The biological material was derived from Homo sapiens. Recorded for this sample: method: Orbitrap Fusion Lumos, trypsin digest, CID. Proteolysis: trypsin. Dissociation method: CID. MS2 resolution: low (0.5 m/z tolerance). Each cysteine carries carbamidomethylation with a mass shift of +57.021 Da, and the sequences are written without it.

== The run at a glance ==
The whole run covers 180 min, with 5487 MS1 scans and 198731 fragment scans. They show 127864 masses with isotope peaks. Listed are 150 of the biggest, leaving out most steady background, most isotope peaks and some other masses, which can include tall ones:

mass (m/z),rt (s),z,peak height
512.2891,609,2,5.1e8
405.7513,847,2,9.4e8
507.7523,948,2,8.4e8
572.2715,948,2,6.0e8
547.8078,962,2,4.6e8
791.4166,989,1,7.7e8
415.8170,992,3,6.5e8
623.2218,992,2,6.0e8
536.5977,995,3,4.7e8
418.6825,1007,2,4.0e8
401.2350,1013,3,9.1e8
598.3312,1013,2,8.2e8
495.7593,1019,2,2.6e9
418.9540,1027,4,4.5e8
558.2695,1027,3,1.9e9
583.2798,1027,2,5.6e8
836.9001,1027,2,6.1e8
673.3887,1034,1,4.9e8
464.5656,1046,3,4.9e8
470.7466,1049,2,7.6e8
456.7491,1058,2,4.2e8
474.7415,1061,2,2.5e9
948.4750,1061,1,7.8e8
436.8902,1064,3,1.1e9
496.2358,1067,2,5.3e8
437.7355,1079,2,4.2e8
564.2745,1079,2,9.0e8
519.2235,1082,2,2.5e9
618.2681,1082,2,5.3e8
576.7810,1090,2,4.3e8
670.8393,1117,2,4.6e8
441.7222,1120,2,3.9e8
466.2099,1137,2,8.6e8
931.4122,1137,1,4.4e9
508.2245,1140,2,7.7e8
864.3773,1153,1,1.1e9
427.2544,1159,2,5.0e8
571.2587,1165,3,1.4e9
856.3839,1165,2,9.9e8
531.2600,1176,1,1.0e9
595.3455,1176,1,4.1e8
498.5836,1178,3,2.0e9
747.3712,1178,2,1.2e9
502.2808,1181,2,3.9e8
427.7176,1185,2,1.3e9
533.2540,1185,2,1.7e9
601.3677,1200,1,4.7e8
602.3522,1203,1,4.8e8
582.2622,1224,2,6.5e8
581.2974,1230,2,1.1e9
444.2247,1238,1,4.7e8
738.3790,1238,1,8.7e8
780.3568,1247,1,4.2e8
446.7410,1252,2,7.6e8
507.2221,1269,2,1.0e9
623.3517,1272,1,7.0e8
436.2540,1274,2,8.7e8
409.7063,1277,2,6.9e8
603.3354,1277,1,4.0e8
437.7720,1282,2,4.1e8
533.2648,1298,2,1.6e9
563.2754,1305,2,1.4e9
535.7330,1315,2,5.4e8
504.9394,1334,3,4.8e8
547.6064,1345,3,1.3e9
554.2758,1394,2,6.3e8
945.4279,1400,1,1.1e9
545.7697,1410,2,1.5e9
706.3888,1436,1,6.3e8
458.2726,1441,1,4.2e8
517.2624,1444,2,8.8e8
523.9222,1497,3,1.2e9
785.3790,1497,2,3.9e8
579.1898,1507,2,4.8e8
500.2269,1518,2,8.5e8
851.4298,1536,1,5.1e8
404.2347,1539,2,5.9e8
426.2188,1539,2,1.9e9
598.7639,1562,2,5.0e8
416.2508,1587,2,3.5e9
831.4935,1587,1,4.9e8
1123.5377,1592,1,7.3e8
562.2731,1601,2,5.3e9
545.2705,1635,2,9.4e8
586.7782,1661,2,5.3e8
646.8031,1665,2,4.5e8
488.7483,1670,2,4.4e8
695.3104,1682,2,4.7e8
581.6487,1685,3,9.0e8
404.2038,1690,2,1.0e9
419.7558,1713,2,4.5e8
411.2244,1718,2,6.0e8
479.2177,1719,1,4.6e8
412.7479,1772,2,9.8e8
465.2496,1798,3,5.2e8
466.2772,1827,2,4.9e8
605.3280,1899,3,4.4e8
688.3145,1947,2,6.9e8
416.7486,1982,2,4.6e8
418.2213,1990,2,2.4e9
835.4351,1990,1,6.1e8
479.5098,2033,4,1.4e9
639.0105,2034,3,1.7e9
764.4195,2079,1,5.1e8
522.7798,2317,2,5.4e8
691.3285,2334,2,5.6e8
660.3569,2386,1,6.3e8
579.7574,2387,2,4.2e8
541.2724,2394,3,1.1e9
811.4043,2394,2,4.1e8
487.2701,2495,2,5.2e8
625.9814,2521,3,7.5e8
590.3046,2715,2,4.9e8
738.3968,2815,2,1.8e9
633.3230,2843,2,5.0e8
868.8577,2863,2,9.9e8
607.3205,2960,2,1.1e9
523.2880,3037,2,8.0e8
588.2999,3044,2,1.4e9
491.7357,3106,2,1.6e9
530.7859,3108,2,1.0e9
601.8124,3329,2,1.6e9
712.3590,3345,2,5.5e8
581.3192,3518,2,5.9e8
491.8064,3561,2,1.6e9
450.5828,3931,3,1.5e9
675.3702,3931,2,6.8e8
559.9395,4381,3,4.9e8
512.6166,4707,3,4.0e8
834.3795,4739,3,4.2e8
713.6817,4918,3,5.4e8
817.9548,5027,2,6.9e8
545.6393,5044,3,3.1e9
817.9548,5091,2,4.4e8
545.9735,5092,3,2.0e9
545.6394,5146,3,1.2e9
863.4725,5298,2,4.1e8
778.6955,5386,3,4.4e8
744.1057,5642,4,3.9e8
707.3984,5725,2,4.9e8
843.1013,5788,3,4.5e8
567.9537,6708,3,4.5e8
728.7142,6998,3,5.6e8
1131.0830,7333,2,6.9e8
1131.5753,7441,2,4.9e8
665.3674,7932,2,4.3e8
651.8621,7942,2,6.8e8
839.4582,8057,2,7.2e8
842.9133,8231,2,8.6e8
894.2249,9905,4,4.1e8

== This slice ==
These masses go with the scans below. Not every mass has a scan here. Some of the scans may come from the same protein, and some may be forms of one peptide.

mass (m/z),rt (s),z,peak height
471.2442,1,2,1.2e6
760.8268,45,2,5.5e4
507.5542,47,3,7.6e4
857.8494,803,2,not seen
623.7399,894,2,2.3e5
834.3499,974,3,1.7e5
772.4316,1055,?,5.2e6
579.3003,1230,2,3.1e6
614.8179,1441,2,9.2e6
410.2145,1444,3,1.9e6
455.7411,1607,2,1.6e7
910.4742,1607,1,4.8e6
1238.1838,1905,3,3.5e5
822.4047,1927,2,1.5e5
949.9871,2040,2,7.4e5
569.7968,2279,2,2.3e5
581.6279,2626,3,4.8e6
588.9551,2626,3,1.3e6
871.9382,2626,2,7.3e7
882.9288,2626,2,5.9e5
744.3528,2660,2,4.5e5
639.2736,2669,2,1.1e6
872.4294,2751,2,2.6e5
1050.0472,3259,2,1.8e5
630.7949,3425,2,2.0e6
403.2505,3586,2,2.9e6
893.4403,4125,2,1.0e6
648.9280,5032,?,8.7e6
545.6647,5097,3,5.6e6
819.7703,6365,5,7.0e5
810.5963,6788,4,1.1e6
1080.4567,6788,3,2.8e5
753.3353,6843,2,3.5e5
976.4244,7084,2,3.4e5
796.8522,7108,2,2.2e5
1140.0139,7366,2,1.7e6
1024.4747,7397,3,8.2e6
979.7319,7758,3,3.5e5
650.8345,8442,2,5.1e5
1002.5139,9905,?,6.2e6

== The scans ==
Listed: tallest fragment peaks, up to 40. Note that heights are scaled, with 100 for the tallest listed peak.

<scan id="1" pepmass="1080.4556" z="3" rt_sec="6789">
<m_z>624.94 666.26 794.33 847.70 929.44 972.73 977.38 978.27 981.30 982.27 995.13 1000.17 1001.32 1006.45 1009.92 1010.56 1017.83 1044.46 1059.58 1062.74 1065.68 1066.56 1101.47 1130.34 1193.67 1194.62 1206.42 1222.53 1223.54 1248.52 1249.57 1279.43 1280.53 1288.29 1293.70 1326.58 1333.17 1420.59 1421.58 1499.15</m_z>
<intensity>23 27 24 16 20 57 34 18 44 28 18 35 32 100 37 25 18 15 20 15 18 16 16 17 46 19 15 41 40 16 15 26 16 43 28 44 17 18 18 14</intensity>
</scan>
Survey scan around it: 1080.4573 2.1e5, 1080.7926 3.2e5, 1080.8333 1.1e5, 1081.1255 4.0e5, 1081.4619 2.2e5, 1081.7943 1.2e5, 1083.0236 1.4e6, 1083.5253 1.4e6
Candidates: {"FRCSDGEELQGPGLSWGDFGDWSDHCPK": "90%"}
Source protein: Vitelline membrane outer layer protein 1 homolog (VMO1, Q7Z5L0)
Fragment annotation:
| m/z | ion |
|---|---|
| 624.94 | y10++ |
| 666.26 | b5 |
| 847.70 | y14++ |
| 929.44 | y7 |
| 981.30 | b8 or y17++ |
| 1009.92 | y18++ |
| 1044.46 | y8 |
| 1101.47 | y9 |
| 1130.34 | y20++ |
| 1222.53 | b10 |
| 1248.52 | y10 |
| 1249.57 | y10 iso1 |
| 1420.59 | y12 |
| 1421.58 | y12 iso1 |

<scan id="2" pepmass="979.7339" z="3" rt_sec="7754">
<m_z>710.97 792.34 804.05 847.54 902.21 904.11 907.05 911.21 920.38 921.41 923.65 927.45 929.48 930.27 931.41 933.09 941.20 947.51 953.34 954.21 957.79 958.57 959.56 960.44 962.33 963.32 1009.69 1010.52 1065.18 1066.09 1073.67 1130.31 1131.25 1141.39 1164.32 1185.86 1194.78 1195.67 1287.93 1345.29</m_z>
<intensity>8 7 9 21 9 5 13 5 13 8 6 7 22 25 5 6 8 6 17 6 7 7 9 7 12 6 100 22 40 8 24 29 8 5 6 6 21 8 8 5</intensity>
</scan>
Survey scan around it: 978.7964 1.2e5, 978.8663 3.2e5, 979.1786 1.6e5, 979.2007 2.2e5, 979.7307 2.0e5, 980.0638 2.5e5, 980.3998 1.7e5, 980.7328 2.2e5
Compared with scan 1, the neutral mass is about 302.17 Da lighter. Shared peaks include scan 1's y7, y14++, y18++ and y20++. Moved by the same mass: scan 1's b10 to 920.38 (b8 here).
Candidates: {"CSDGEELQ(+0.98)GPGLSWGDFGDWSDHCPK": "65%", "CSDGEELQGPGLSWGDFGDWSDHCPK at M+1": "10%"}
The 1 Da shift has two readings: isotope or deamidation.
Source protein: Vitelline membrane outer layer protein 1 homolog (VMO1, Q7Z5L0), if the peptide is right
Fragment annotation, assuming the first:
| m/z | ion |
|---|---|
| 804.05 | y13++ |
| 847.54 | y14++ |
| 902.21 | b8-H2O |
| 904.11 | y15++ |
| 920.38 | b8 |
| 921.41 | b8 iso1 |
| 929.48 | y7 |
| 947.51 | b18++ |
| 1009.69 | y18++ |
| 1065.18 | y19-H2O++ |
| 1130.31 | y20++ |
| 1141.39 | b21++ |

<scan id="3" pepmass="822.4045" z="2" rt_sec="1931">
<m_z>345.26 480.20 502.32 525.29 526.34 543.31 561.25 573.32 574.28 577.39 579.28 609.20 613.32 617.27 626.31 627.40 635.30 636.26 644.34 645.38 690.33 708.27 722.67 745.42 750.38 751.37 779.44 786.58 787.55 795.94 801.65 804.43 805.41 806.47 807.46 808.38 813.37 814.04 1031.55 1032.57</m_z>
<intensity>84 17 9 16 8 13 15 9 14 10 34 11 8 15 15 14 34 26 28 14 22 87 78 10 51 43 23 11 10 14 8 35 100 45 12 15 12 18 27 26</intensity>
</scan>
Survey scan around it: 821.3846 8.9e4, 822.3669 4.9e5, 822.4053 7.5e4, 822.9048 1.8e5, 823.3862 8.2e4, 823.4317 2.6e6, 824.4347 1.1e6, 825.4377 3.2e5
Candidates: {"EAPTTLGDNTAANNVR": "90%"}
Source protein: Vitelline membrane outer layer protein 1 homolog (VMO1, Q7Z5L0)
Fragment annotation:
| m/z | ion |
|---|---|
| 502.32 | y4 |
| 573.32 | y5 |
| 613.32 | b6 |
| 626.31 | y6-H2O |
| 644.34 | y6 |
| 645.38 | y6 iso1 |
| 722.67 | y14++ |
| 745.42 | y7 |
| 813.37 | parent-H2O++ |
| 1031.55 | y10 |

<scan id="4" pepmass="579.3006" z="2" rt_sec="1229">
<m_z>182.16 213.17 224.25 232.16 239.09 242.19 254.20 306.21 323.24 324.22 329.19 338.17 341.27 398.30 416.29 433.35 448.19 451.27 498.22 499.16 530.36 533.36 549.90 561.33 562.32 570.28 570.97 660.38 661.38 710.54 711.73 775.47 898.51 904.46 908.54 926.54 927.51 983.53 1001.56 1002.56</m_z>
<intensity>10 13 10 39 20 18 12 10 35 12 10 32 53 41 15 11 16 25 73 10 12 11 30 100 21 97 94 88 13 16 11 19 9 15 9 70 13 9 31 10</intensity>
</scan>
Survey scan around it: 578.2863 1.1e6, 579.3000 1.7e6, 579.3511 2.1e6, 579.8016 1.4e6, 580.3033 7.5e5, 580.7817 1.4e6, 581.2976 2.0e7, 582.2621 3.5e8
Candidates: {"RPEDVISEGR": "99%"}
Source protein: 3-mercaptopyruvate sulfurtransferase (MPST, P25325)
Fragment annotation:
| m/z | ion |
|---|---|
| 232.16 | y2 |
| 254.20 | b2 |
| 448.19 | y4 |
| 498.22 | b4 |
| 499.16 | b4 iso1 |
| 561.33 | y5 |
| 562.32 | y5 iso1 |
| 570.28 | parent-H2O++ |
| 660.38 | y6 |
| 661.38 | y6 iso1 |
| 710.54 | b6 |
| 775.47 | y7 |
| 898.51 | a8 |
| 904.46 | y8 |
| 908.54 | b8-H2O |
| 926.54 | b8 |
| 927.51 | b8 iso1 |
| 983.53 | b9 |
| 1001.56 | y9 |
| 1002.56 | y9 iso1 |

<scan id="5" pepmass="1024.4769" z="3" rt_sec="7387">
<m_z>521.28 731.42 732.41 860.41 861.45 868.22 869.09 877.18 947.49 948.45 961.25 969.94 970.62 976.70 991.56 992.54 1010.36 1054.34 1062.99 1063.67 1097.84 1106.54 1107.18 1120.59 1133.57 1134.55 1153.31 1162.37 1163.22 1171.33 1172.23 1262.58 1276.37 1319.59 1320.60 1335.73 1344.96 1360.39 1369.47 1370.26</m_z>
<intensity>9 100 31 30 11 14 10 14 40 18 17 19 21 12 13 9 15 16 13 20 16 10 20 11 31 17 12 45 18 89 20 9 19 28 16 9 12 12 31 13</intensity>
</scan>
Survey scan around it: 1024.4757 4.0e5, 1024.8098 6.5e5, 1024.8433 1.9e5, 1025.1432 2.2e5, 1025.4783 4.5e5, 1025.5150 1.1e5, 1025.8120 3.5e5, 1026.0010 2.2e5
Candidates: {"GNVLGNTHVVESQSGSWGEWSEPLWCR": "90%"}
Source protein: Vitelline membrane outer layer protein 1 homolog (VMO1, Q7Z5L0)
Fragment annotation:
| m/z | ion |
|---|---|
| 521.28 | y3 |
| 731.42 | y5 |
| 732.41 | y5 iso1 |
| 860.41 | y6 |
| 861.45 | y6 iso1 |
| 877.18 | b17++ |
| 947.49 | y7 |
| 948.45 | y7 iso1 |
| 969.94 | b19++ |
| 976.70 | y16++ |
| 991.56 | b10 |
| 992.54 | b10 iso1 |
| 1062.99 | b20++ |
| 1106.54 | b21++ |
| 1120.59 | b11 |
| 1133.57 | y8 |
| 1134.55 | y8 iso1 |
| 1171.33 | b22++ |
| 1262.58 | y9 |
| 1276.37 | b24++ |
| 1319.59 | y10 |
| 1320.60 | y10 iso1 |
| 1335.73 | b13 |
| 1344.96 | y23++ |
| 1360.39 | b25-H2O++ |
| 1369.47 | b25++ |

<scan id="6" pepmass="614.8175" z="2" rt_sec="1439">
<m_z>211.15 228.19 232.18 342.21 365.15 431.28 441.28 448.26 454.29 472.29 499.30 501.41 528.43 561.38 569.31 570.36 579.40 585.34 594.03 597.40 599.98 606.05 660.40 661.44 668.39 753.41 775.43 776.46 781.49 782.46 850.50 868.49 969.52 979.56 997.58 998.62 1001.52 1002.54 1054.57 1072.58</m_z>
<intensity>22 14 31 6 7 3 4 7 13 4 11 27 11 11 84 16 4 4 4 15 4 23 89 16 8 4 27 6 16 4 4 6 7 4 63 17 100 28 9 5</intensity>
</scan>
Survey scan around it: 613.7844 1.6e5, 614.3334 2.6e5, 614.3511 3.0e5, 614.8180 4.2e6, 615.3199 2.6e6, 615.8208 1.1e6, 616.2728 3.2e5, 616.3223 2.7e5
Compared with scan 4, the neutral mass is about 71.03 Da heavier. Shared peaks include that scan's y2, y4, y5, y6, y7 and y9. Shifted by that mass: scan 4's b4 to 569.31 (b5 here), b6 to 781.49 (b7 here), b8 to 997.58 (b9 here), b9 to 1054.57 (b10 here).
Candidates: {"ARPEDVISEGR": "99%"}
Source protein: 3-mercaptopyruvate sulfurtransferase (MPST, P25325)
Fragment annotation:
| m/z | ion |
|---|---|
| 211.15 | b2-NH3 |
| 228.19 | b2 |
| 232.18 | y2 |
| 431.28 | y4-NH3 |
| 448.26 | y4 |
| 454.29 | b4 |
| 499.30 | b9++ |
| 501.41 | y9++ |
| 561.38 | y5 |
| 569.31 | b5 |
| 570.36 | b5 iso1 |
| 579.40 | y10++ |
| 606.05 | parent-H2O++ |
| 660.40 | y6 |
| 661.44 | y6 iso1 |
| 668.39 | b6 |
| 753.41 | a7 |
| 775.43 | y7 |
| 776.46 | y7 iso1 |
| 781.49 | b7 |
| 782.46 | b7 iso1 |
| 850.50 | b8-H2O |
| 868.49 | b8 |
| 969.52 | a9 |
| 979.56 | b9-H2O |
| 997.58 | b9 |
| 998.62 | b9 iso1 |
| 1001.52 | y9 |
| 1002.54 | y9 iso1 |
| 1054.57 | b10 |

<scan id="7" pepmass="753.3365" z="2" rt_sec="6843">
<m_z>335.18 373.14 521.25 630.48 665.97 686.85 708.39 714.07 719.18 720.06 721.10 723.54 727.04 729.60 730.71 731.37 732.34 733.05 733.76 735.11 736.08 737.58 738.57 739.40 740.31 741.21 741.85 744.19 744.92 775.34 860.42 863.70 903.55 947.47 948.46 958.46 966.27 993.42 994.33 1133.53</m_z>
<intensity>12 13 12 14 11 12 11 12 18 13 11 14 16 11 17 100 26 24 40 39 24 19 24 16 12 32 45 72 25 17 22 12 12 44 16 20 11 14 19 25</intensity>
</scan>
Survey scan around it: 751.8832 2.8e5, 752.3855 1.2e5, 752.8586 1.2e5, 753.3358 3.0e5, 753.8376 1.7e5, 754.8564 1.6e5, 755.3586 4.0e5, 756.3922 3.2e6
Compared with scan 5, this peptide measures about 1565.75 Da lighter. Recurring here: that scan's y3, y5, y6, y7 and y8.
Candidates: {"WGEWSEPLWCR": "99%"}
Source protein: Vitelline membrane outer layer protein 1 homolog (VMO1, Q7Z5L0)
Fragment annotation:
| m/z | ion |
|---|---|
| 335.18 | y2 |
| 373.14 | b3 |
| 521.25 | y3 |
| 731.37 | y5 |
| 732.34 | y5 iso1 |
| 744.19 | parent-H2O++ |
| 775.34 | b6 |
| 860.42 | y6 |
| 947.47 | y7 |
| 948.46 | y7 iso1 |
| 1133.53 | y8 |

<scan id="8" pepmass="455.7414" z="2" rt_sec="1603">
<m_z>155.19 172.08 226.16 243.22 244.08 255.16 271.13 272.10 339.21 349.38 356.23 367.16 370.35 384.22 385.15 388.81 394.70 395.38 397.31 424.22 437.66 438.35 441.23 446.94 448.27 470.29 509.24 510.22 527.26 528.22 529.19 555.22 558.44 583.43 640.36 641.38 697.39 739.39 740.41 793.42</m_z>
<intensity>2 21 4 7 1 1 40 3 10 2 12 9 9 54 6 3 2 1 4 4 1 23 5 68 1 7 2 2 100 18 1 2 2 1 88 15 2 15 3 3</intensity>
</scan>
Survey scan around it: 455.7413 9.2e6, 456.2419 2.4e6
Candidates: {"GNVLGNTHV": "99%"}
Source protein: Vitelline membrane outer layer protein 1 homolog (VMO1, Q7Z5L0)
Fragment annotation:
| m/z | ion |
|---|---|
| 155.19 | b2-NH3 |
| 172.08 | b2 |
| 243.22 | a3 |
| 255.16 | y2 |
| 271.13 | b3 |
| 339.21 | y3-NH3 |
| 356.23 | y3 |
| 367.16 | b4-NH3 |
| 370.35 | y7++ |
| 384.22 | b4 |
| 385.15 | b4 iso1 |
| 397.31 | b8++ |
| 424.22 | b5-NH3 |
| 441.23 | b5 |
| 446.94 | parent-H2O++ |
| 470.29 | y4 |
| 509.24 | y5-H2O |
| 527.26 | y5 |
| 528.22 | y5 iso1 |
| 640.36 | y6 |
| 641.38 | y6 iso1 |
| 739.39 | y7 |
| 740.41 | y7 iso1 |
| 793.42 | b8 |

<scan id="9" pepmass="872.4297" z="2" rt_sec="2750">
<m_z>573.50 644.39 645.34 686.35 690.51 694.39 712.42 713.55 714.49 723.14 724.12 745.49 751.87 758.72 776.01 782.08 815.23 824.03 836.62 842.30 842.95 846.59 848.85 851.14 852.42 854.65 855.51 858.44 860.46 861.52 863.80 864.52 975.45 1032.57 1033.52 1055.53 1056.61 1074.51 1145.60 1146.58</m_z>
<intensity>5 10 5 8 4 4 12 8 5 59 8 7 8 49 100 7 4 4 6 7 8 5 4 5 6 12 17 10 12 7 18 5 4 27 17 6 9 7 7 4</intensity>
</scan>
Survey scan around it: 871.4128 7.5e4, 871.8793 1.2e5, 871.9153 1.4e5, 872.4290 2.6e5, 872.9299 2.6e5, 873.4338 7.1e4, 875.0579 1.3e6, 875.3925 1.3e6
Compared with scan 3, the neutral mass is about 100.05 Da heavier. Shared peaks include scan 3's y6, y7 and y14++.
Candidates: {"VEAPTTLGDN(+0.98)TAANNVR": "75%", "VEAPTTLGDNTAAN(+0.98)NVR": "10%", "VEAPTTLGDNTAANN(+0.98)VR": "10%"}
The doubt is over which residue is modified.
Source protein: Vitelline membrane outer layer protein 1 homolog (VMO1, Q7Z5L0)
Fragment annotation, assuming the first:
| m/z | ion |
|---|---|
| 644.39 | y6 |
| 645.34 | y6 iso1 |
| 694.39 | b7-H2O |
| 712.42 | b7 |
| 723.14 | y14++ |
| 745.49 | y7 |
| 758.72 | y15++ |
| 860.46 | y8 |
| 861.52 | y8 iso1 |
| 863.80 | parent-H2O++ |
| 975.45 | y9 |
| 1032.57 | y10 |
| 1033.52 | y10 iso1 |
| 1145.60 | y11 |
| 1146.58 | y11 iso1 |

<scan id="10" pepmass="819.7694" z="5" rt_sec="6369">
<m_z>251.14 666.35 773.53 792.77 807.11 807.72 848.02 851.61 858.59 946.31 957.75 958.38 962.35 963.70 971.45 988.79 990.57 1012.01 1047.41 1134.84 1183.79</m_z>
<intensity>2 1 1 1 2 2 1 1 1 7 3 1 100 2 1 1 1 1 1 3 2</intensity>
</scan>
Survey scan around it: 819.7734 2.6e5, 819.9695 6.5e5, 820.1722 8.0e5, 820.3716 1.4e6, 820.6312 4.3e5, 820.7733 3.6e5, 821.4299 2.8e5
Candidates: {"HIPGAAFFDIDQCSDRTSPYDHM(+15.99)LPGAEHFAEYAGR": "90%"}
Source protein: 3-mercaptopyruvate sulfurtransferase (MPST, P25325)
Fragment annotation:
| m/z | ion |
|---|---|
| 963.70 | b25+++ |
| 1134.84 | y29+++ |

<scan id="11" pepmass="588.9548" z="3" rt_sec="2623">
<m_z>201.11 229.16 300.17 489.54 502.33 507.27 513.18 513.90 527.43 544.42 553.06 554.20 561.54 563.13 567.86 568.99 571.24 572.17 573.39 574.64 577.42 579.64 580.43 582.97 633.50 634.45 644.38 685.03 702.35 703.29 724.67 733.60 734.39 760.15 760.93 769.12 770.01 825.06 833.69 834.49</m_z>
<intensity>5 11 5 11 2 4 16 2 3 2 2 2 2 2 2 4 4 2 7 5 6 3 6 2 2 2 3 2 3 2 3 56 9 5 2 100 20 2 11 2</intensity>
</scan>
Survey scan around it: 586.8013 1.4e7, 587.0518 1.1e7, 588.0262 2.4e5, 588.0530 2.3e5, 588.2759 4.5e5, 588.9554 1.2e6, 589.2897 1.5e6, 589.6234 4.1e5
Against scan 3, the neutral mass is about 121.05 Da heavier. The peaks in common include that scan's y4, y5 and y6.
Candidates: {"VEAPTTLGDNTAANNVR and a sodium ion in place of a proton (+21.982 Da), position not fixed by the fragments": "90%"}
Source protein: Vitelline membrane outer layer protein 1 homolog (VMO1, Q7Z5L0)
Fragment annotation:
| m/z | ion |
|---|---|
| 201.11 | a2 |
| 229.16 | b2 |
| 300.17 | b3 |
| 502.33 | y4 |
| 527.43 | y10++ |
| 573.39 | y5 |
| 644.38 | y6 |
| 685.03 | y13++ |
| 733.60 | y14++ |
| 769.12 | y15++ |
| 833.69 | y16++ |

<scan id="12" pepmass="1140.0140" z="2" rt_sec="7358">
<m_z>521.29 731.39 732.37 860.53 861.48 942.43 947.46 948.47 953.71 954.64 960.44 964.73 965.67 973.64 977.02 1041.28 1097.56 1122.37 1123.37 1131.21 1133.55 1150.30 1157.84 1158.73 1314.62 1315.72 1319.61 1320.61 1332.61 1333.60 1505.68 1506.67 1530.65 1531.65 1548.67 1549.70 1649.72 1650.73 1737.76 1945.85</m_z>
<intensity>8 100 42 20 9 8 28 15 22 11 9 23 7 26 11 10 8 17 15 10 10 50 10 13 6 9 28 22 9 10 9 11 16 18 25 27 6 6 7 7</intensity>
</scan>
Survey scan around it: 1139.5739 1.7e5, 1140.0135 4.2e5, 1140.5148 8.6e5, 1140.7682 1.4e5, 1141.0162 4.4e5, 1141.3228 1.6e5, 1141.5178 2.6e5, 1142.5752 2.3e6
Relative to scan 7, this peptide measures about 773.35 Da heavier. Recurring here: that scan's y3, y5, y6, y7 and y8. Moved by the same mass: that scan's b6 to 1548.67 (b14 here).
Candidates: {"VVESQSGSWGEWSEPLWCR": "99%"}
Source protein: Vitelline membrane outer layer protein 1 homolog (VMO1, Q7Z5L0)
Fragment annotation:
| m/z | ion |
|---|---|
| 521.29 | y3 |
| 731.39 | y5 |
| 732.37 | y5 iso1 |
| 860.53 | y6 |
| 861.48 | y6 iso1 |
| 942.43 | b9-H2O |
| 947.46 | y7 |
| 948.47 | y7 iso1 |
| 960.44 | b9 |
| 1041.28 | y17++ |
| 1131.21 | parent-H2O++ |
| 1133.55 | y8 |
| 1314.62 | b12-H2O |
| 1319.61 | y10 |
| 1320.61 | y10 iso1 |
| 1332.61 | b12 |
| 1505.68 | y11 |
| 1506.67 | y11 iso1 |
| 1530.65 | b14-H2O |
| 1531.65 | b14-NH3 |
| 1548.67 | b14 |
| 1549.70 | b14 iso1 |
| 1649.72 | y13 |
| 1650.73 | y13 iso1 |

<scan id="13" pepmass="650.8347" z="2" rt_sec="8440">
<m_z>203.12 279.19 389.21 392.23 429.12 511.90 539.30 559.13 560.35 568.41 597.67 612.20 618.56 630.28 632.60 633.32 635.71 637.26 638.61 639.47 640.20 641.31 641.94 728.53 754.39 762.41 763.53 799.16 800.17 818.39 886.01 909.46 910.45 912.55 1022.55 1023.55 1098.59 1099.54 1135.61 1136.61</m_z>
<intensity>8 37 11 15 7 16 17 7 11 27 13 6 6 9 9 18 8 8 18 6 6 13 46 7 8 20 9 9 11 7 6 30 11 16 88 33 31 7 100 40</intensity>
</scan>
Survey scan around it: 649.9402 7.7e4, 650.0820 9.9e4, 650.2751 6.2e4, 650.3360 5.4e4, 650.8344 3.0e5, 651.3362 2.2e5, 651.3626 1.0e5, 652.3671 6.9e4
Candidates: {"RLDFTEFLLM(+15.99)": "99%"}
Source protein: Filaggrin-2 (FLG2, Q5D862), a common contaminant
Fragment annotation:
| m/z | ion |
|---|---|
| 279.19 | y2 |
| 392.23 | y3 |
| 511.90 | b8++ |
| 539.30 | y4 |
| 568.41 | b9++ |
| 633.32 | b5 |
| 641.94 | parent-H2O++ |
| 762.41 | b6 |
| 763.53 | b6 iso1 |
| 909.46 | b7 |
| 910.45 | b7 iso1 |
| 1022.55 | b8 |
| 1023.55 | b8 iso1 |
| 1135.61 | b9 |
| 1136.61 | b9 iso1 |

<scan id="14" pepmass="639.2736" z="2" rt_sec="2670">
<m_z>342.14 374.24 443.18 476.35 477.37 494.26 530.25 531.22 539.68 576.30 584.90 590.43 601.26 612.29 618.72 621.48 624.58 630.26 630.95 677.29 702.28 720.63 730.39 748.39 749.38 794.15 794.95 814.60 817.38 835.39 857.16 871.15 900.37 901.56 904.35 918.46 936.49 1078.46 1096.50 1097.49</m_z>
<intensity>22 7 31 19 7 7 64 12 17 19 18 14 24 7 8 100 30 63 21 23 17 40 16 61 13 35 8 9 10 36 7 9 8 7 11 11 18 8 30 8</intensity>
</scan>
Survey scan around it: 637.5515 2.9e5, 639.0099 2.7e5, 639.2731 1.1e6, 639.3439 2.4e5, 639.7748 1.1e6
Candidates: {"LIM(+15.99)SDTASTCY": "99%"}
Fragment annotation:
| m/z | ion |
|---|---|
| 342.14 | y2 |
| 374.24 | b3 |
| 443.18 | y3 |
| 530.25 | y4 |
| 531.22 | y4 iso1 |
| 576.30 | b5 |
| 601.26 | y5 |
| 630.26 | parent-H2O++ |
| 677.29 | b6 |
| 702.28 | y6 |
| 730.39 | b7-H2O |
| 748.39 | b7 |
| 749.38 | b7 iso1 |
| 817.38 | y7 or b8-H2O |
| 835.39 | b8 |
| 904.35 | y8 |
| 918.46 | b9-H2O |
| 936.49 | b9 |
| 1078.46 | b10-H2O |
| 1096.50 | b10 |
| 1097.49 | b10 iso1 |

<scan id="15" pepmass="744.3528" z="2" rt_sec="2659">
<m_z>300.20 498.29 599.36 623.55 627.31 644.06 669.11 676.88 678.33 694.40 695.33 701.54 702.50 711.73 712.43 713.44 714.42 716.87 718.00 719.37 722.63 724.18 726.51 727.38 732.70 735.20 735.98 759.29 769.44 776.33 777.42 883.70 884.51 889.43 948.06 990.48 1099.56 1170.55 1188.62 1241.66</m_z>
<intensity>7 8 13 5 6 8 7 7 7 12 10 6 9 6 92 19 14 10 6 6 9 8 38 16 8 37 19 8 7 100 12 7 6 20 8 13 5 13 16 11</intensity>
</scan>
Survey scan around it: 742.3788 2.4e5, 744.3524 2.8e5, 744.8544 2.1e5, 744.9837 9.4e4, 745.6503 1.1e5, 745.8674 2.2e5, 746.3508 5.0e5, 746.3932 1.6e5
Candidates: {"VEAPTTLGDNTAANN": "99%"}
Source protein: Vitelline membrane outer layer protein 1 homolog (VMO1, Q7Z5L0)
Fragment annotation:
| m/z | ion |
|---|---|
| 498.29 | b5 |
| 599.36 | b6 |
| 694.40 | b7-H2O |
| 712.43 | b7 |
| 713.44 | b7 iso1 |
| 719.37 | y7 |
| 735.20 | parent-H2O++ |
| 759.29 | y8-NH3 |
| 769.44 | b8 |
| 776.33 | y8 |
| 777.42 | y8 iso1 |
| 884.51 | b9 |
| 889.43 | y9 |
| 990.48 | y10 |
| 1099.56 | b11 |
| 1170.55 | b12 |
| 1188.62 | y12 |
| 1241.66 | b13 |

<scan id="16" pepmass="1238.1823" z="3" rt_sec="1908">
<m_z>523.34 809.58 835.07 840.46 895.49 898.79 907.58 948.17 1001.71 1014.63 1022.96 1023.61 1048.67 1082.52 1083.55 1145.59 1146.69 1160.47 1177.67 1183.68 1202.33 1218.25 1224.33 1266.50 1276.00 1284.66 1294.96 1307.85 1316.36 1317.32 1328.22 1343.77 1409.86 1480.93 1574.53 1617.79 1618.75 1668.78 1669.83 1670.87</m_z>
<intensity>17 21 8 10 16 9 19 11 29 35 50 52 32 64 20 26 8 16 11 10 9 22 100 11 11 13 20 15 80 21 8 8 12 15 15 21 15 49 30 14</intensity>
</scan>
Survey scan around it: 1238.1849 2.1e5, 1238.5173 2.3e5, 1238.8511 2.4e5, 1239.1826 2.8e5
Candidates: {"GGQGHGCVSGGQPSGCGQPESNPCSQSYSQR(+0.98)GYGAR": "40%"}
Source protein: Filaggrin-2 (FLG2, Q5D862), a common contaminant, if the peptide is right
Fragment annotation:
| m/z | ion |
|---|---|
| 523.34 | y5 |
| 809.58 | y14++ |
| 835.07 | b18++ |
| 840.46 | b9 |
| 895.49 | y8 |
| 948.17 | b20++ |
| 1022.96 | y18++ |
| 1048.67 | b22++ |
| 1082.52 | b12 |
| 1083.55 | b12 iso1 |
| 1145.59 | y10 |
| 1146.69 | y10 iso1 |
| 1224.33 | y22++ |
| 1266.50 | b14 |
| 1284.66 | b26++ |
| 1316.36 | y24++ |
| 1328.22 | b27++ |
| 1409.86 | b28++ |
| 1480.93 | y28++ |
| 1617.79 | y14 |
| 1618.75 | y14 iso1 |
| 1668.78 | b18 |
| 1669.83 | b18 iso1 |

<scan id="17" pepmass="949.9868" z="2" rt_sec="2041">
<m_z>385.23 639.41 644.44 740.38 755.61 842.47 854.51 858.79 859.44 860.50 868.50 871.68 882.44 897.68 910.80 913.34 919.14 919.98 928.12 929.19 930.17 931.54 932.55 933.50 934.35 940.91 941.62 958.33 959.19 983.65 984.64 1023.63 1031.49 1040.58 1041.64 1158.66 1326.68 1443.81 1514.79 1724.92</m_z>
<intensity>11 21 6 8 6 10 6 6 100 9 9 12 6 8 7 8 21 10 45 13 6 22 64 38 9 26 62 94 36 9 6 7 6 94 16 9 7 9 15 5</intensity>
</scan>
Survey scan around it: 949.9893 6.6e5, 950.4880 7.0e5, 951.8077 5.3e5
Against scan 3, the neutral mass is about 255.16 Da heavier. Shared peaks include that scan's y6 and y10. Moved by the same mass: scan 3's b6 to 868.50 (b8 here).
Candidates: {"RVEAPTTLGDNTAANNVR": "99%"}
Source protein: Vitelline membrane outer layer protein 1 homolog (VMO1, Q7Z5L0)
Fragment annotation:
| m/z | ion |
|---|---|
| 385.23 | b3 |
| 644.44 | y6 |
| 755.61 | b7 |
| 842.47 | y8-NH3 |
| 859.44 | y8 |
| 860.50 | y8 iso1 |
| 868.50 | b8 |
| 897.68 | a9 |
| 940.91 | parent-H2O++ |
| 1023.63 | b10-NH3 |
| 1031.49 | y10 |
| 1040.58 | b10 |
| 1041.64 | b10 iso1 |
| 1326.68 | b13 |
| 1443.81 | y14 |
| 1514.79 | y15 |

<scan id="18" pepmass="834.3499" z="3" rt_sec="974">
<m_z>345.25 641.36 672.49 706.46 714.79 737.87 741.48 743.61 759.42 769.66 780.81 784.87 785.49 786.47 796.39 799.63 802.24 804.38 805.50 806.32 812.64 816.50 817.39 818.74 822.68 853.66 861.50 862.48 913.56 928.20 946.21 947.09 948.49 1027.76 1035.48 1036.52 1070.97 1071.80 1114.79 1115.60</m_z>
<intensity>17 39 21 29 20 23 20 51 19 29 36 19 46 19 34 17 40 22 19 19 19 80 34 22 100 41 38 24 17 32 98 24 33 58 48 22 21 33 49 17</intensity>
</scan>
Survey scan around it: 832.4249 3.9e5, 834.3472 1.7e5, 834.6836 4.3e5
Candidates: {"SGQSSYGQ(+0.98)HSSGSSQSSGYGQHGSR": "40%", "SGQ(+0.98)SSYGQHSSGSSQSSGYGQHGSR": "35%", "SGQSSYGQHSSGSSQ(+0.98)SSGYGQHGSR": "10%"}
The doubt is over which residue is modified.
Source protein: Filaggrin-2 (FLG2, Q5D862), a common contaminant
Fragment annotation, assuming the first:
| m/z | ion |
|---|---|
| 641.36 | y6 |
| 714.79 | y21+++ |
| 741.48 | y15++ |
| 784.87 | y16++ |
| 796.39 | b8 |
| 804.38 | y7 |
| 853.66 | y17++ |
| 861.50 | y8 |
| 862.48 | y8 iso1 |
| 946.21 | y19++ |
| 948.49 | y9 |
| 1027.76 | y20++ |
| 1035.48 | y10 |
| 1036.52 | y10 iso1 |
| 1071.80 | y21++ |
| 1114.79 | y22++ |

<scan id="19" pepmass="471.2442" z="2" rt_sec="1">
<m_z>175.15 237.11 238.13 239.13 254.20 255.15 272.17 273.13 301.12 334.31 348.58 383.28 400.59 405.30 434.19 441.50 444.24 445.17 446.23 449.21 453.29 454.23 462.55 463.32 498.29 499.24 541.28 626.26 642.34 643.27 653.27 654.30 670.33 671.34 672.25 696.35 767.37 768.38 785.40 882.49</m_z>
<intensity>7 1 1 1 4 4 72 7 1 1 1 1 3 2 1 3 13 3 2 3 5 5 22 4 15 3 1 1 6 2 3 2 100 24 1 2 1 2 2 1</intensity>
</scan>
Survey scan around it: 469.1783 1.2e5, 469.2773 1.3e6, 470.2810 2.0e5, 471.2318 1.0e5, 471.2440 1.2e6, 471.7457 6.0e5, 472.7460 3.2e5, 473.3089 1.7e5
Candidates: {"RGTEPEPR": "99%"}
Source protein: 3-mercaptopyruvate sulfurtransferase (MPST, P25325)
Fragment annotation:
| m/z | ion |
|---|---|
| 175.15 | y1 |
| 254.20 | y2-H2O |
| 272.17 | y2 |
| 444.24 | b4 |
| 445.17 | b4 iso1 |
| 462.55 | parent-H2O++ |
| 498.29 | y4 |
| 499.24 | y4 iso1 |
| 541.28 | b5 |
| 642.34 | a6 |
| 653.27 | b6-NH3 |
| 670.33 | b6 |
| 671.34 | b6 iso1 |
| 768.38 | y7-NH3 |
| 785.40 | y7 |

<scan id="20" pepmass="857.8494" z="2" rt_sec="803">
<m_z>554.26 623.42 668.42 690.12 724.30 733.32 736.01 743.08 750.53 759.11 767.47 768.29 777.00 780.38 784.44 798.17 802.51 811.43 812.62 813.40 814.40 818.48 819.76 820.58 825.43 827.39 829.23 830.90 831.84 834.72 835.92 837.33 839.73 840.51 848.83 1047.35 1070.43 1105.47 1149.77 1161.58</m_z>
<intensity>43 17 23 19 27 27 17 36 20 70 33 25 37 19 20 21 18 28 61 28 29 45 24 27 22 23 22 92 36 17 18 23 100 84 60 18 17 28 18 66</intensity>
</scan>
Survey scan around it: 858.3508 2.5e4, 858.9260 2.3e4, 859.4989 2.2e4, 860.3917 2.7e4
Candidates: {"SGQSSYGQHSSGSSQSSG": "80%"}
Source protein: Filaggrin-2 (FLG2, Q5D862), a common contaminant, if the peptide is right
Fragment annotation:
| m/z | ion |
|---|---|
| 777.00 | b16++ or y16-H2O++ |
| 814.40 | y17++ |
| 820.58 | b17++ |
| 848.83 | parent-H2O++ |
| 1105.47 | y12 |

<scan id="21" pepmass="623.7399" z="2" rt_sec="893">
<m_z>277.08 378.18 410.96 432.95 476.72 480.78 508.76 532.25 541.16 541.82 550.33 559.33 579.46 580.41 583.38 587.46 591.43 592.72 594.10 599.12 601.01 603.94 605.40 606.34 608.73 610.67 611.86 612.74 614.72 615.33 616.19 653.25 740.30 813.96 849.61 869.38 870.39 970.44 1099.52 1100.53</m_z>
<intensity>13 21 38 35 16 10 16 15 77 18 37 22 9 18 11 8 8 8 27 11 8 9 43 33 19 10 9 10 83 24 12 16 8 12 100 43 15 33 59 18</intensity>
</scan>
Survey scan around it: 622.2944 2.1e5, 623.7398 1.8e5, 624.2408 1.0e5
Candidates: {"HQEEESETEE": "99%"}
Source protein: Filaggrin-2 (FLG2, Q5D862), a common contaminant
Fragment annotation:
| m/z | ion |
|---|---|
| 277.08 | y2 |
| 378.18 | y3 or b3-NH3 |
| 550.33 | b9++ |
| 614.72 | parent-H2O++ |
| 653.25 | b5 |
| 740.30 | b6 |
| 869.38 | b7 |
| 870.39 | b7 iso1 |
| 970.44 | b8 |
| 1099.52 | b9 |
| 1100.53 | b9 iso1 |

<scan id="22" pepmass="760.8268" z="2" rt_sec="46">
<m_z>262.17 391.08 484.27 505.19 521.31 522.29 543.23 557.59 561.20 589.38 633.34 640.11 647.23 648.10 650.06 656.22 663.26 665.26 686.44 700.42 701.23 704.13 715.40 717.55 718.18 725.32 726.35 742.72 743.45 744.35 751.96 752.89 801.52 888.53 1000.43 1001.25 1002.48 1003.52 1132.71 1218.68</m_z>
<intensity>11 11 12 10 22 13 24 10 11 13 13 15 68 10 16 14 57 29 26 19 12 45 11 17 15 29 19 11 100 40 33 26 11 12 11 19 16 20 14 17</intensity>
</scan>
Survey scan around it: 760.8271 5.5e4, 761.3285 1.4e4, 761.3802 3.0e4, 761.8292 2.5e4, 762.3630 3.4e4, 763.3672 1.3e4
Candidates: {"SSQSENSDSEVHSK": "90%"}
Source protein: Filaggrin-2 (FLG2, Q5D862), a common contaminant
Fragment annotation:
| m/z | ion |
|---|---|
| 633.34 | b6 |
| 686.44 | y6 |
| 717.55 | y13++ |
| 751.96 | parent-H2O++ |
| 801.52 | y7 |
| 888.53 | y8 |
| 1218.68 | y11 |

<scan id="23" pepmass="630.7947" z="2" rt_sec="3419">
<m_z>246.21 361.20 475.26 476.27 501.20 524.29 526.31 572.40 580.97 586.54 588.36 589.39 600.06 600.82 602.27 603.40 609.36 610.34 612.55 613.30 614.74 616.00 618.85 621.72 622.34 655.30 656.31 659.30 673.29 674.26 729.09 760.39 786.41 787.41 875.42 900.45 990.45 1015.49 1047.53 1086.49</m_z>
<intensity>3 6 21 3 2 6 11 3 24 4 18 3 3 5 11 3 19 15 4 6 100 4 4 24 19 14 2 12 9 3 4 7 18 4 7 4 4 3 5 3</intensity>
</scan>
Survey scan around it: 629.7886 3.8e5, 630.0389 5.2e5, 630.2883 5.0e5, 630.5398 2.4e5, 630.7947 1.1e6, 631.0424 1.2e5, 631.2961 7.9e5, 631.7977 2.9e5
Candidates: {"(+43.01)-GLGDDTALNDAR": "85%"}
Source protein: Vitelline membrane outer layer protein 1 homolog (VMO1, Q7Z5L0)
Fragment annotation:
| m/z | ion |
|---|---|
| 246.21 | y2 |
| 361.20 | y3 |
| 475.26 | y4 |
| 476.27 | y4 iso1 |
| 501.20 | b5 |
| 524.29 | y10++ |
| 580.97 | y11++ |
| 588.36 | y5 |
| 589.39 | y5 iso1 |
| 602.27 | b6 |
| 603.40 | b6 iso1 |
| 621.72 | parent-H2O++ |
| 655.30 | b7-H2O |
| 659.30 | y6 |
| 673.29 | b7 |
| 674.26 | b7 iso1 |
| 760.39 | y7 |
| 786.41 | b8 |
| 787.41 | b8 iso1 |
| 875.42 | y8 |
| 900.45 | b9 |
| 990.45 | y9 |
| 1015.49 | b10 |
| 1047.53 | y10 |
| 1086.49 | b11 |

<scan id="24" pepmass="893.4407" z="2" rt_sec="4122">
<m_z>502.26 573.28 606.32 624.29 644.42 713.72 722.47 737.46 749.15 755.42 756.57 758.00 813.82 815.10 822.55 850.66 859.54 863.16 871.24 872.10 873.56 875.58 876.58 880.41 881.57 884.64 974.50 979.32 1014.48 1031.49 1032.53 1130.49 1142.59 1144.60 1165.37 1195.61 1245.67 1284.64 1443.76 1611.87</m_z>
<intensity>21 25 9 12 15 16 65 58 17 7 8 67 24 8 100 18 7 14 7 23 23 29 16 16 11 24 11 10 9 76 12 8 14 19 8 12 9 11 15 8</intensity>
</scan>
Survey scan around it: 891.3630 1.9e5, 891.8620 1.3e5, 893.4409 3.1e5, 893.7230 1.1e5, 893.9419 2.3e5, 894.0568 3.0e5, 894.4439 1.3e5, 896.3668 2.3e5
Relative to scan 11, the neutral mass is about 21.02 Da heavier. The peaks in common include scan 11's y4, y5 and y6.
Candidates: {"(+43.01)-VEAPTTLGDNTAANNVR": "80%"}
Source protein: Vitelline membrane outer layer protein 1 homolog (VMO1, Q7Z5L0), if the peptide is right
Fragment annotation:
| m/z | ion |
|---|---|
| 502.26 | y4 |
| 573.28 | y5 |
| 624.29 | b6-H2O |
| 644.42 | y6 |
| 722.47 | y14++ |
| 737.46 | b7-H2O |
| 755.42 | b7 |
| 758.00 | y15++ |
| 822.55 | y16++ |
| 859.54 | y8 |
| 884.64 | parent-H2O++ |
| 974.50 | y9 |
| 1014.48 | y10-NH3 |
| 1031.49 | y10 |
| 1032.53 | y10 iso1 |
| 1142.59 | b11 |
| 1144.60 | y11 |
| 1195.61 | b12-H2O |
| 1245.67 | y12 |
| 1284.64 | b13 |
| 1443.76 | y14 |
| 1611.87 | b16 |

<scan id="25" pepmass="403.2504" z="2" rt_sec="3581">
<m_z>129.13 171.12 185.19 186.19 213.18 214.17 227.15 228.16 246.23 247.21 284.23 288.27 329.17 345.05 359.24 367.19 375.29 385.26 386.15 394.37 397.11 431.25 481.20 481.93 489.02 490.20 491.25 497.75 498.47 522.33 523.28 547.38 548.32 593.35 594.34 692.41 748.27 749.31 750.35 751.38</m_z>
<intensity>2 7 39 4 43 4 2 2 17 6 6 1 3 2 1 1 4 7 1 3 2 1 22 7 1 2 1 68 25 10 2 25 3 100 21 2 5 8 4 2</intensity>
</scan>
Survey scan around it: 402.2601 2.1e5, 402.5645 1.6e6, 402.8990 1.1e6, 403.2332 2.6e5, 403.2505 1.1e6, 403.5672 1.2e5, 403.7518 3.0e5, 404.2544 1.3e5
Candidates: {"LVAFSLR": "98%"}
Source protein: Vitelline membrane outer layer protein 1 homolog (VMO1, Q7Z5L0)
Fragment annotation:
| m/z | ion |
|---|---|
| 185.19 | a2 |
| 213.18 | b2 |
| 284.23 | b3 |
| 288.27 | y2 |
| 375.29 | y3 |
| 394.37 | parent-H2O++ |
| 431.25 | b4 |
| 522.33 | y4 |
| 523.28 | y4 iso1 |
| 593.35 | y5 |
| 594.34 | y5 iso1 |

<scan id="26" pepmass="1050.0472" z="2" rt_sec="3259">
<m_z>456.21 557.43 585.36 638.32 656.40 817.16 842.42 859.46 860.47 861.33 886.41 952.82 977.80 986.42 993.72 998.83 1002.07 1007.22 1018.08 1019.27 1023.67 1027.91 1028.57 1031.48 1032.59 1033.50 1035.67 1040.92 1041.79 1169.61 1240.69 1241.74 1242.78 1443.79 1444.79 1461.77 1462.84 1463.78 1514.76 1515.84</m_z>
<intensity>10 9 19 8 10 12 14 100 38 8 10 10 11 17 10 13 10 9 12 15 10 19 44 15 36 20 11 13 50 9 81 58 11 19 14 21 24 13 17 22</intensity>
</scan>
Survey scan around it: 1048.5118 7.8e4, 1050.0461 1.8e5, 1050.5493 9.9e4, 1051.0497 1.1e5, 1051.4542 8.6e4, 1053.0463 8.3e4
Against scan 17, the neutral mass is about 200.12 Da heavier. The peaks in common include that scan's y8, y10, y14 and y15. Moved by the same mass: scan 17's b3 to 585.36 (b5 here), b10 to 1240.69 (b12 here).
Candidates: {"SLRVEAPTTLGDNTAANNVR": "90%"}
Source protein: Vitelline membrane outer layer protein 1 homolog (VMO1, Q7Z5L0)
Fragment annotation:
| m/z | ion |
|---|---|
| 456.21 | b4 |
| 557.43 | a5 |
| 585.36 | b5 |
| 638.32 | b6-H2O |
| 656.40 | b6 |
| 842.42 | y8-NH3 |
| 859.46 | y8 |
| 860.47 | y8 iso1 |
| 1031.48 | y10 |
| 1040.92 | parent-H2O++ |
| 1240.69 | b12 |
| 1241.74 | b12 iso1 |
| 1443.79 | y14 |
| 1444.79 | y14 iso1 |
| 1514.76 | y15 |

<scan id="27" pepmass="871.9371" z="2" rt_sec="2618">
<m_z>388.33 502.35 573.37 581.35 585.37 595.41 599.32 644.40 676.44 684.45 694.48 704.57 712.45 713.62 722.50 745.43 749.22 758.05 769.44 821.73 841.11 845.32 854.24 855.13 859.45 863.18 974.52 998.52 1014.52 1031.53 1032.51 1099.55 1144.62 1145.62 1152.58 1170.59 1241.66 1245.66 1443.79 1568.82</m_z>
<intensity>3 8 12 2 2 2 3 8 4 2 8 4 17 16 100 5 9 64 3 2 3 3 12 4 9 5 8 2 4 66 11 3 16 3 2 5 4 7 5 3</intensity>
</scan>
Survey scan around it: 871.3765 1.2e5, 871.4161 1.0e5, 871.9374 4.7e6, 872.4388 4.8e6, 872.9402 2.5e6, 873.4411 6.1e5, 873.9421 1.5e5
Relative to scan 11, the neutral mass is about 21.98 Da lighter. Shared peaks include that scan's y4, y5 and y6. Shifted by that mass, divided by the ion's charge: scan 11's y14++ to 722.50, y15++ to 758.05.
Candidates: {"VEAPTTLGDNTAANNVR": "99%"}
Source protein: Vitelline membrane outer layer protein 1 homolog (VMO1, Q7Z5L0)
Fragment annotation:
| m/z | ion |
|---|---|
| 388.33 | y3 |
| 502.35 | y4 |
| 573.37 | y5 |
| 581.35 | b6-H2O |
| 599.32 | b6 |
| 644.40 | y6 |
| 684.45 | a7 |
| 694.48 | b7-H2O |
| 712.45 | b7 |
| 722.50 | y14++ |
| 745.43 | y7 |
| 749.22 | y15-H2O++ |
| 758.05 | y15++ |
| 769.44 | b8 |
| 859.45 | y8 |
| 863.18 | parent-H2O++ |
| 974.52 | y9 |
| 998.52 | b10 |
| 1014.52 | y10-NH3 |
| 1031.53 | y10 |
| 1032.51 | y10 iso1 |
| 1099.55 | b11 |
| 1144.62 | y11 |
| 1145.62 | y11 iso1 |
| 1152.58 | b12-H2O |
| 1170.59 | b12 |
| 1241.66 | b13 |
| 1245.66 | y12 |
| 1443.79 | y14 |
| 1568.82 | b16 |

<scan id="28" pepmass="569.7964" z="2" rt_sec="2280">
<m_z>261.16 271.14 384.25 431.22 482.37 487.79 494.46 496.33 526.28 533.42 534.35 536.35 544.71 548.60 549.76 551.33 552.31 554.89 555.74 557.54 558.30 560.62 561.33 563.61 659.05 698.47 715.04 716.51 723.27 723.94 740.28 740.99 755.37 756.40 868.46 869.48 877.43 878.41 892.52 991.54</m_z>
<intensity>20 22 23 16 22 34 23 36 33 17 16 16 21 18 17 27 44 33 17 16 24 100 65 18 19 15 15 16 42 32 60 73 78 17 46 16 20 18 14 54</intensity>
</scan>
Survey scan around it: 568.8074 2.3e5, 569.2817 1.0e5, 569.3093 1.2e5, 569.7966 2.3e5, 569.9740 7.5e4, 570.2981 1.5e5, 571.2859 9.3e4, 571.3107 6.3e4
Relative to scan 8, the neutral mass is about 228.11 Da heavier. Recurring here: that scan's b3 and b4. Moved by the same mass: that scan's y4 to 698.47 (y6 here), y5 to 755.37 (y7 here), y6 to 868.46 (y8 here).
Candidates: {"GNVLGNTHVVE": "99%"}
Source protein: Vitelline membrane outer layer protein 1 homolog (VMO1, Q7Z5L0)
Fragment annotation:
| m/z | ion |
|---|---|
| 271.14 | b3 |
| 384.25 | b4 |
| 496.33 | b10++ |
| 560.62 | parent-H2O++ |
| 698.47 | y6 |
| 755.37 | y7 |
| 756.40 | y7 iso1 |
| 868.46 | y8 |
| 869.48 | y8 iso1 |
| 892.52 | b9 |
| 991.54 | b10 |

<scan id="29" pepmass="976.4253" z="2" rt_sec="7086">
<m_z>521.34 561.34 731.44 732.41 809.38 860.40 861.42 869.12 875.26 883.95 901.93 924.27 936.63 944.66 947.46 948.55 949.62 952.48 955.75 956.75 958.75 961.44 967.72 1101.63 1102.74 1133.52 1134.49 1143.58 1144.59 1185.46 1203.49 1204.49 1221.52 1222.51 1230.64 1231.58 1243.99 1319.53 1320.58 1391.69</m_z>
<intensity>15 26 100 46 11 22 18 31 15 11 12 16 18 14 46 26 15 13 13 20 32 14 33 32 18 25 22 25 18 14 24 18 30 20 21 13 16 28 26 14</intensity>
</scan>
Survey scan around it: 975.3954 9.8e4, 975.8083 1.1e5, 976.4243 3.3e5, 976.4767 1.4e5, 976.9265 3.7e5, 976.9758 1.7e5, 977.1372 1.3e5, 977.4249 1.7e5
Relative to scan 12, the neutral mass is about 327.18 Da lighter. The peaks in common include scan 12's y3, y5, y6, y7, y8 and y10. Shifted by that mass: scan 12's b14 to 1221.52 (b11 here).
Candidates: {"SQSGSWGEWSEPLWCR": "90%"}
Source protein: Vitelline membrane outer layer protein 1 homolog (VMO1, Q7Z5L0)
Fragment annotation:
| m/z | ion |
|---|---|
| 521.34 | y3 |
| 731.44 | y5 |
| 732.41 | y5 iso1 |
| 860.40 | y6 |
| 869.12 | y14++ |
| 947.46 | y7 |
| 948.55 | y7 iso1 |
| 967.72 | parent-H2O++ |
| 1133.52 | y8 |
| 1134.49 | y8 iso1 |
| 1203.49 | b11-H2O |
| 1221.52 | b11 |
| 1222.51 | b11 iso1 |
| 1319.53 | y10 |
| 1320.58 | y10 iso1 |

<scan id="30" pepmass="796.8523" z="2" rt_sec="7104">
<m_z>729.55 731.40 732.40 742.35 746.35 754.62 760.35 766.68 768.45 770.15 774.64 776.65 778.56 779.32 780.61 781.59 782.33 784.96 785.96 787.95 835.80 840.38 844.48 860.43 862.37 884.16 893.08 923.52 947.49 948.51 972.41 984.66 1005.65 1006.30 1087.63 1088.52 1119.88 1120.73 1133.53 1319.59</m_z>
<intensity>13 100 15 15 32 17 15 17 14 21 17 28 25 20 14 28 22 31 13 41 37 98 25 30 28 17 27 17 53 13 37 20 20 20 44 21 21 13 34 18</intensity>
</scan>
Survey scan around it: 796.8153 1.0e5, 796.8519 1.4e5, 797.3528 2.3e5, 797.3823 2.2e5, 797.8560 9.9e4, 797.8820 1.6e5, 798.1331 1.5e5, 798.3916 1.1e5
Relative to scan 7, the neutral mass is about 87.03 Da heavier. The peaks in common include that scan's y5, y6, y7 and y8. Moved by the same mass: that scan's b6 to 862.37 (b7 here).
Candidates: {"SWGEWSEPLWCR": "90%"}
Source protein: Vitelline membrane outer layer protein 1 homolog (VMO1, Q7Z5L0)
Fragment annotation:
| m/z | ion |
|---|---|
| 731.40 | y5 |
| 732.40 | y5 iso1 |
| 787.95 | parent-H2O++ |
| 860.43 | y6 |
| 862.37 | b7 |
| 947.49 | y7 |
| 948.51 | y7 iso1 |
| 1133.53 | y8 |
| 1319.59 | y10 |

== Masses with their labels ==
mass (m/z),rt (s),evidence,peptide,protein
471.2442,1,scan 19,RGTEPEPR,MPST
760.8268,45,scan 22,SSQSENSDSEVHSK,"FLG2, a contaminant"
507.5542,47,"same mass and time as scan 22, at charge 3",SSQSENSDSEVHSK,"FLG2, a contaminant"
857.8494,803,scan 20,SGQSSYGQHSSGSSQSSG (uncertain),"FLG2, a contaminant, if the peptide is right"
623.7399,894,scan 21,HQEEESETEE,"FLG2, a contaminant"
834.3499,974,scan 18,SGQSSYGQ(+0.98)HSSGSSQSSGYGQHGSR (site uncertain),"FLG2, a contaminant"
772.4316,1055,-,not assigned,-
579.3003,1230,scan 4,RPEDVISEGR,MPST
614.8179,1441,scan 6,ARPEDVISEGR,MPST
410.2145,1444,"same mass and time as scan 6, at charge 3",ARPEDVISEGR,MPST
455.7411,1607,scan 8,GNVLGNTHV,VMO1
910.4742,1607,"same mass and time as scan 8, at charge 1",GNVLGNTHV,VMO1
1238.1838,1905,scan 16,GGQGHGCVSGGQPSGCGQPESNPCSQSYSQR(+0.98)GYGAR (only a guess),"FLG2, a contaminant, if the peptide is right"
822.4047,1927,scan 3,EAPTTLGDNTAANNVR,VMO1
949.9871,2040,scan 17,RVEAPTTLGDNTAANNVR,VMO1
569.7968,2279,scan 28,GNVLGNTHVVE,VMO1
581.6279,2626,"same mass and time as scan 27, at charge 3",VEAPTTLGDNTAANNVR,VMO1
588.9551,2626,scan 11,VEAPTTLGDNTAANNVR with a sodium ion in place of a proton (+21.982 Da); the site is not settled,VMO1
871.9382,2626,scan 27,VEAPTTLGDNTAANNVR,VMO1
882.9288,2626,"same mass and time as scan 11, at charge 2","VEAPTTLGDNTAANNVR plus a sodium ion in place of a proton (+21.982 Da), site not determined",VMO1
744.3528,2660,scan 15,VEAPTTLGDNTAANN,VMO1
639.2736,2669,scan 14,LIM(+15.99)SDTASTCY,-
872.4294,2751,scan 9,VEAPTTLGDN(+0.98)TAANNVR (site uncertain),VMO1
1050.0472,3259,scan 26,SLRVEAPTTLGDNTAANNVR,VMO1
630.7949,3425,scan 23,(+43.01)-GLGDDTALNDAR,VMO1
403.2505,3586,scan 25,LVAFSLR,VMO1
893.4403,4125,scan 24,(+43.01)-VEAPTTLGDNTAANNVR (uncertain),"VMO1, if the peptide is right"
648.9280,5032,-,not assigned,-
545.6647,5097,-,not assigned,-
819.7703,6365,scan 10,HIPGAAFFDIDQCSDRTSPYDHM(+15.99)LPGAEHFAEYAGR,MPST
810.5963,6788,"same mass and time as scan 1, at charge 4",FRCSDGEELQGPGLSWGDFGDWSDHCPK,VMO1
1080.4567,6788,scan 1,FRCSDGEELQGPGLSWGDFGDWSDHCPK,VMO1
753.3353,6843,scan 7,WGEWSEPLWCR,VMO1
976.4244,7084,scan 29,SQSGSWGEWSEPLWCR,VMO1
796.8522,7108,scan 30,SWGEWSEPLWCR,VMO1
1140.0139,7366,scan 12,VVESQSGSWGEWSEPLWCR,VMO1
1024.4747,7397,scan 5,GNVLGNTHVVESQSGSWGEWSEPLWCR,VMO1
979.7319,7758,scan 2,CSDGEELQ(+0.98)GPGLSWGDFGDWSDHCPK (uncertain),"VMO1, if the peptide is right"
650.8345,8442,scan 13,RLDFTEFLLM(+15.99),"FLG2, a contaminant"
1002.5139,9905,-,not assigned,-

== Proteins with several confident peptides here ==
- Scans 1, 3, 5, 7, 8, 9, 11, 12, 15, 17, 23, 25, 26, 27, 28, 29 and 30: 15 peptides of Vitelline membrane outer layer protein 1 homolog (VMO1, Q7Z5L0). These scans cover residues 89-115, 120-171 and 185-196 of its 202 residues. Scans 2 and 24 may belong here too.
- Scans 4, 6, 10 and 19: 4 peptides of 3-mercaptopyruvate sulfurtransferase (MPST, P25325). These scans cover residues 53-88, 190-197 and 283-293 of its 297 residues.
- Scans 13, 18, 21 and 22: 4 peptides of Filaggrin-2 (FLG2, Q5D862), a common contaminant. These scans cover residues 68-77, 108-117, 613-637 and 1270-1283 of its 2391 residues. Scans 16 and 20 may belong here too.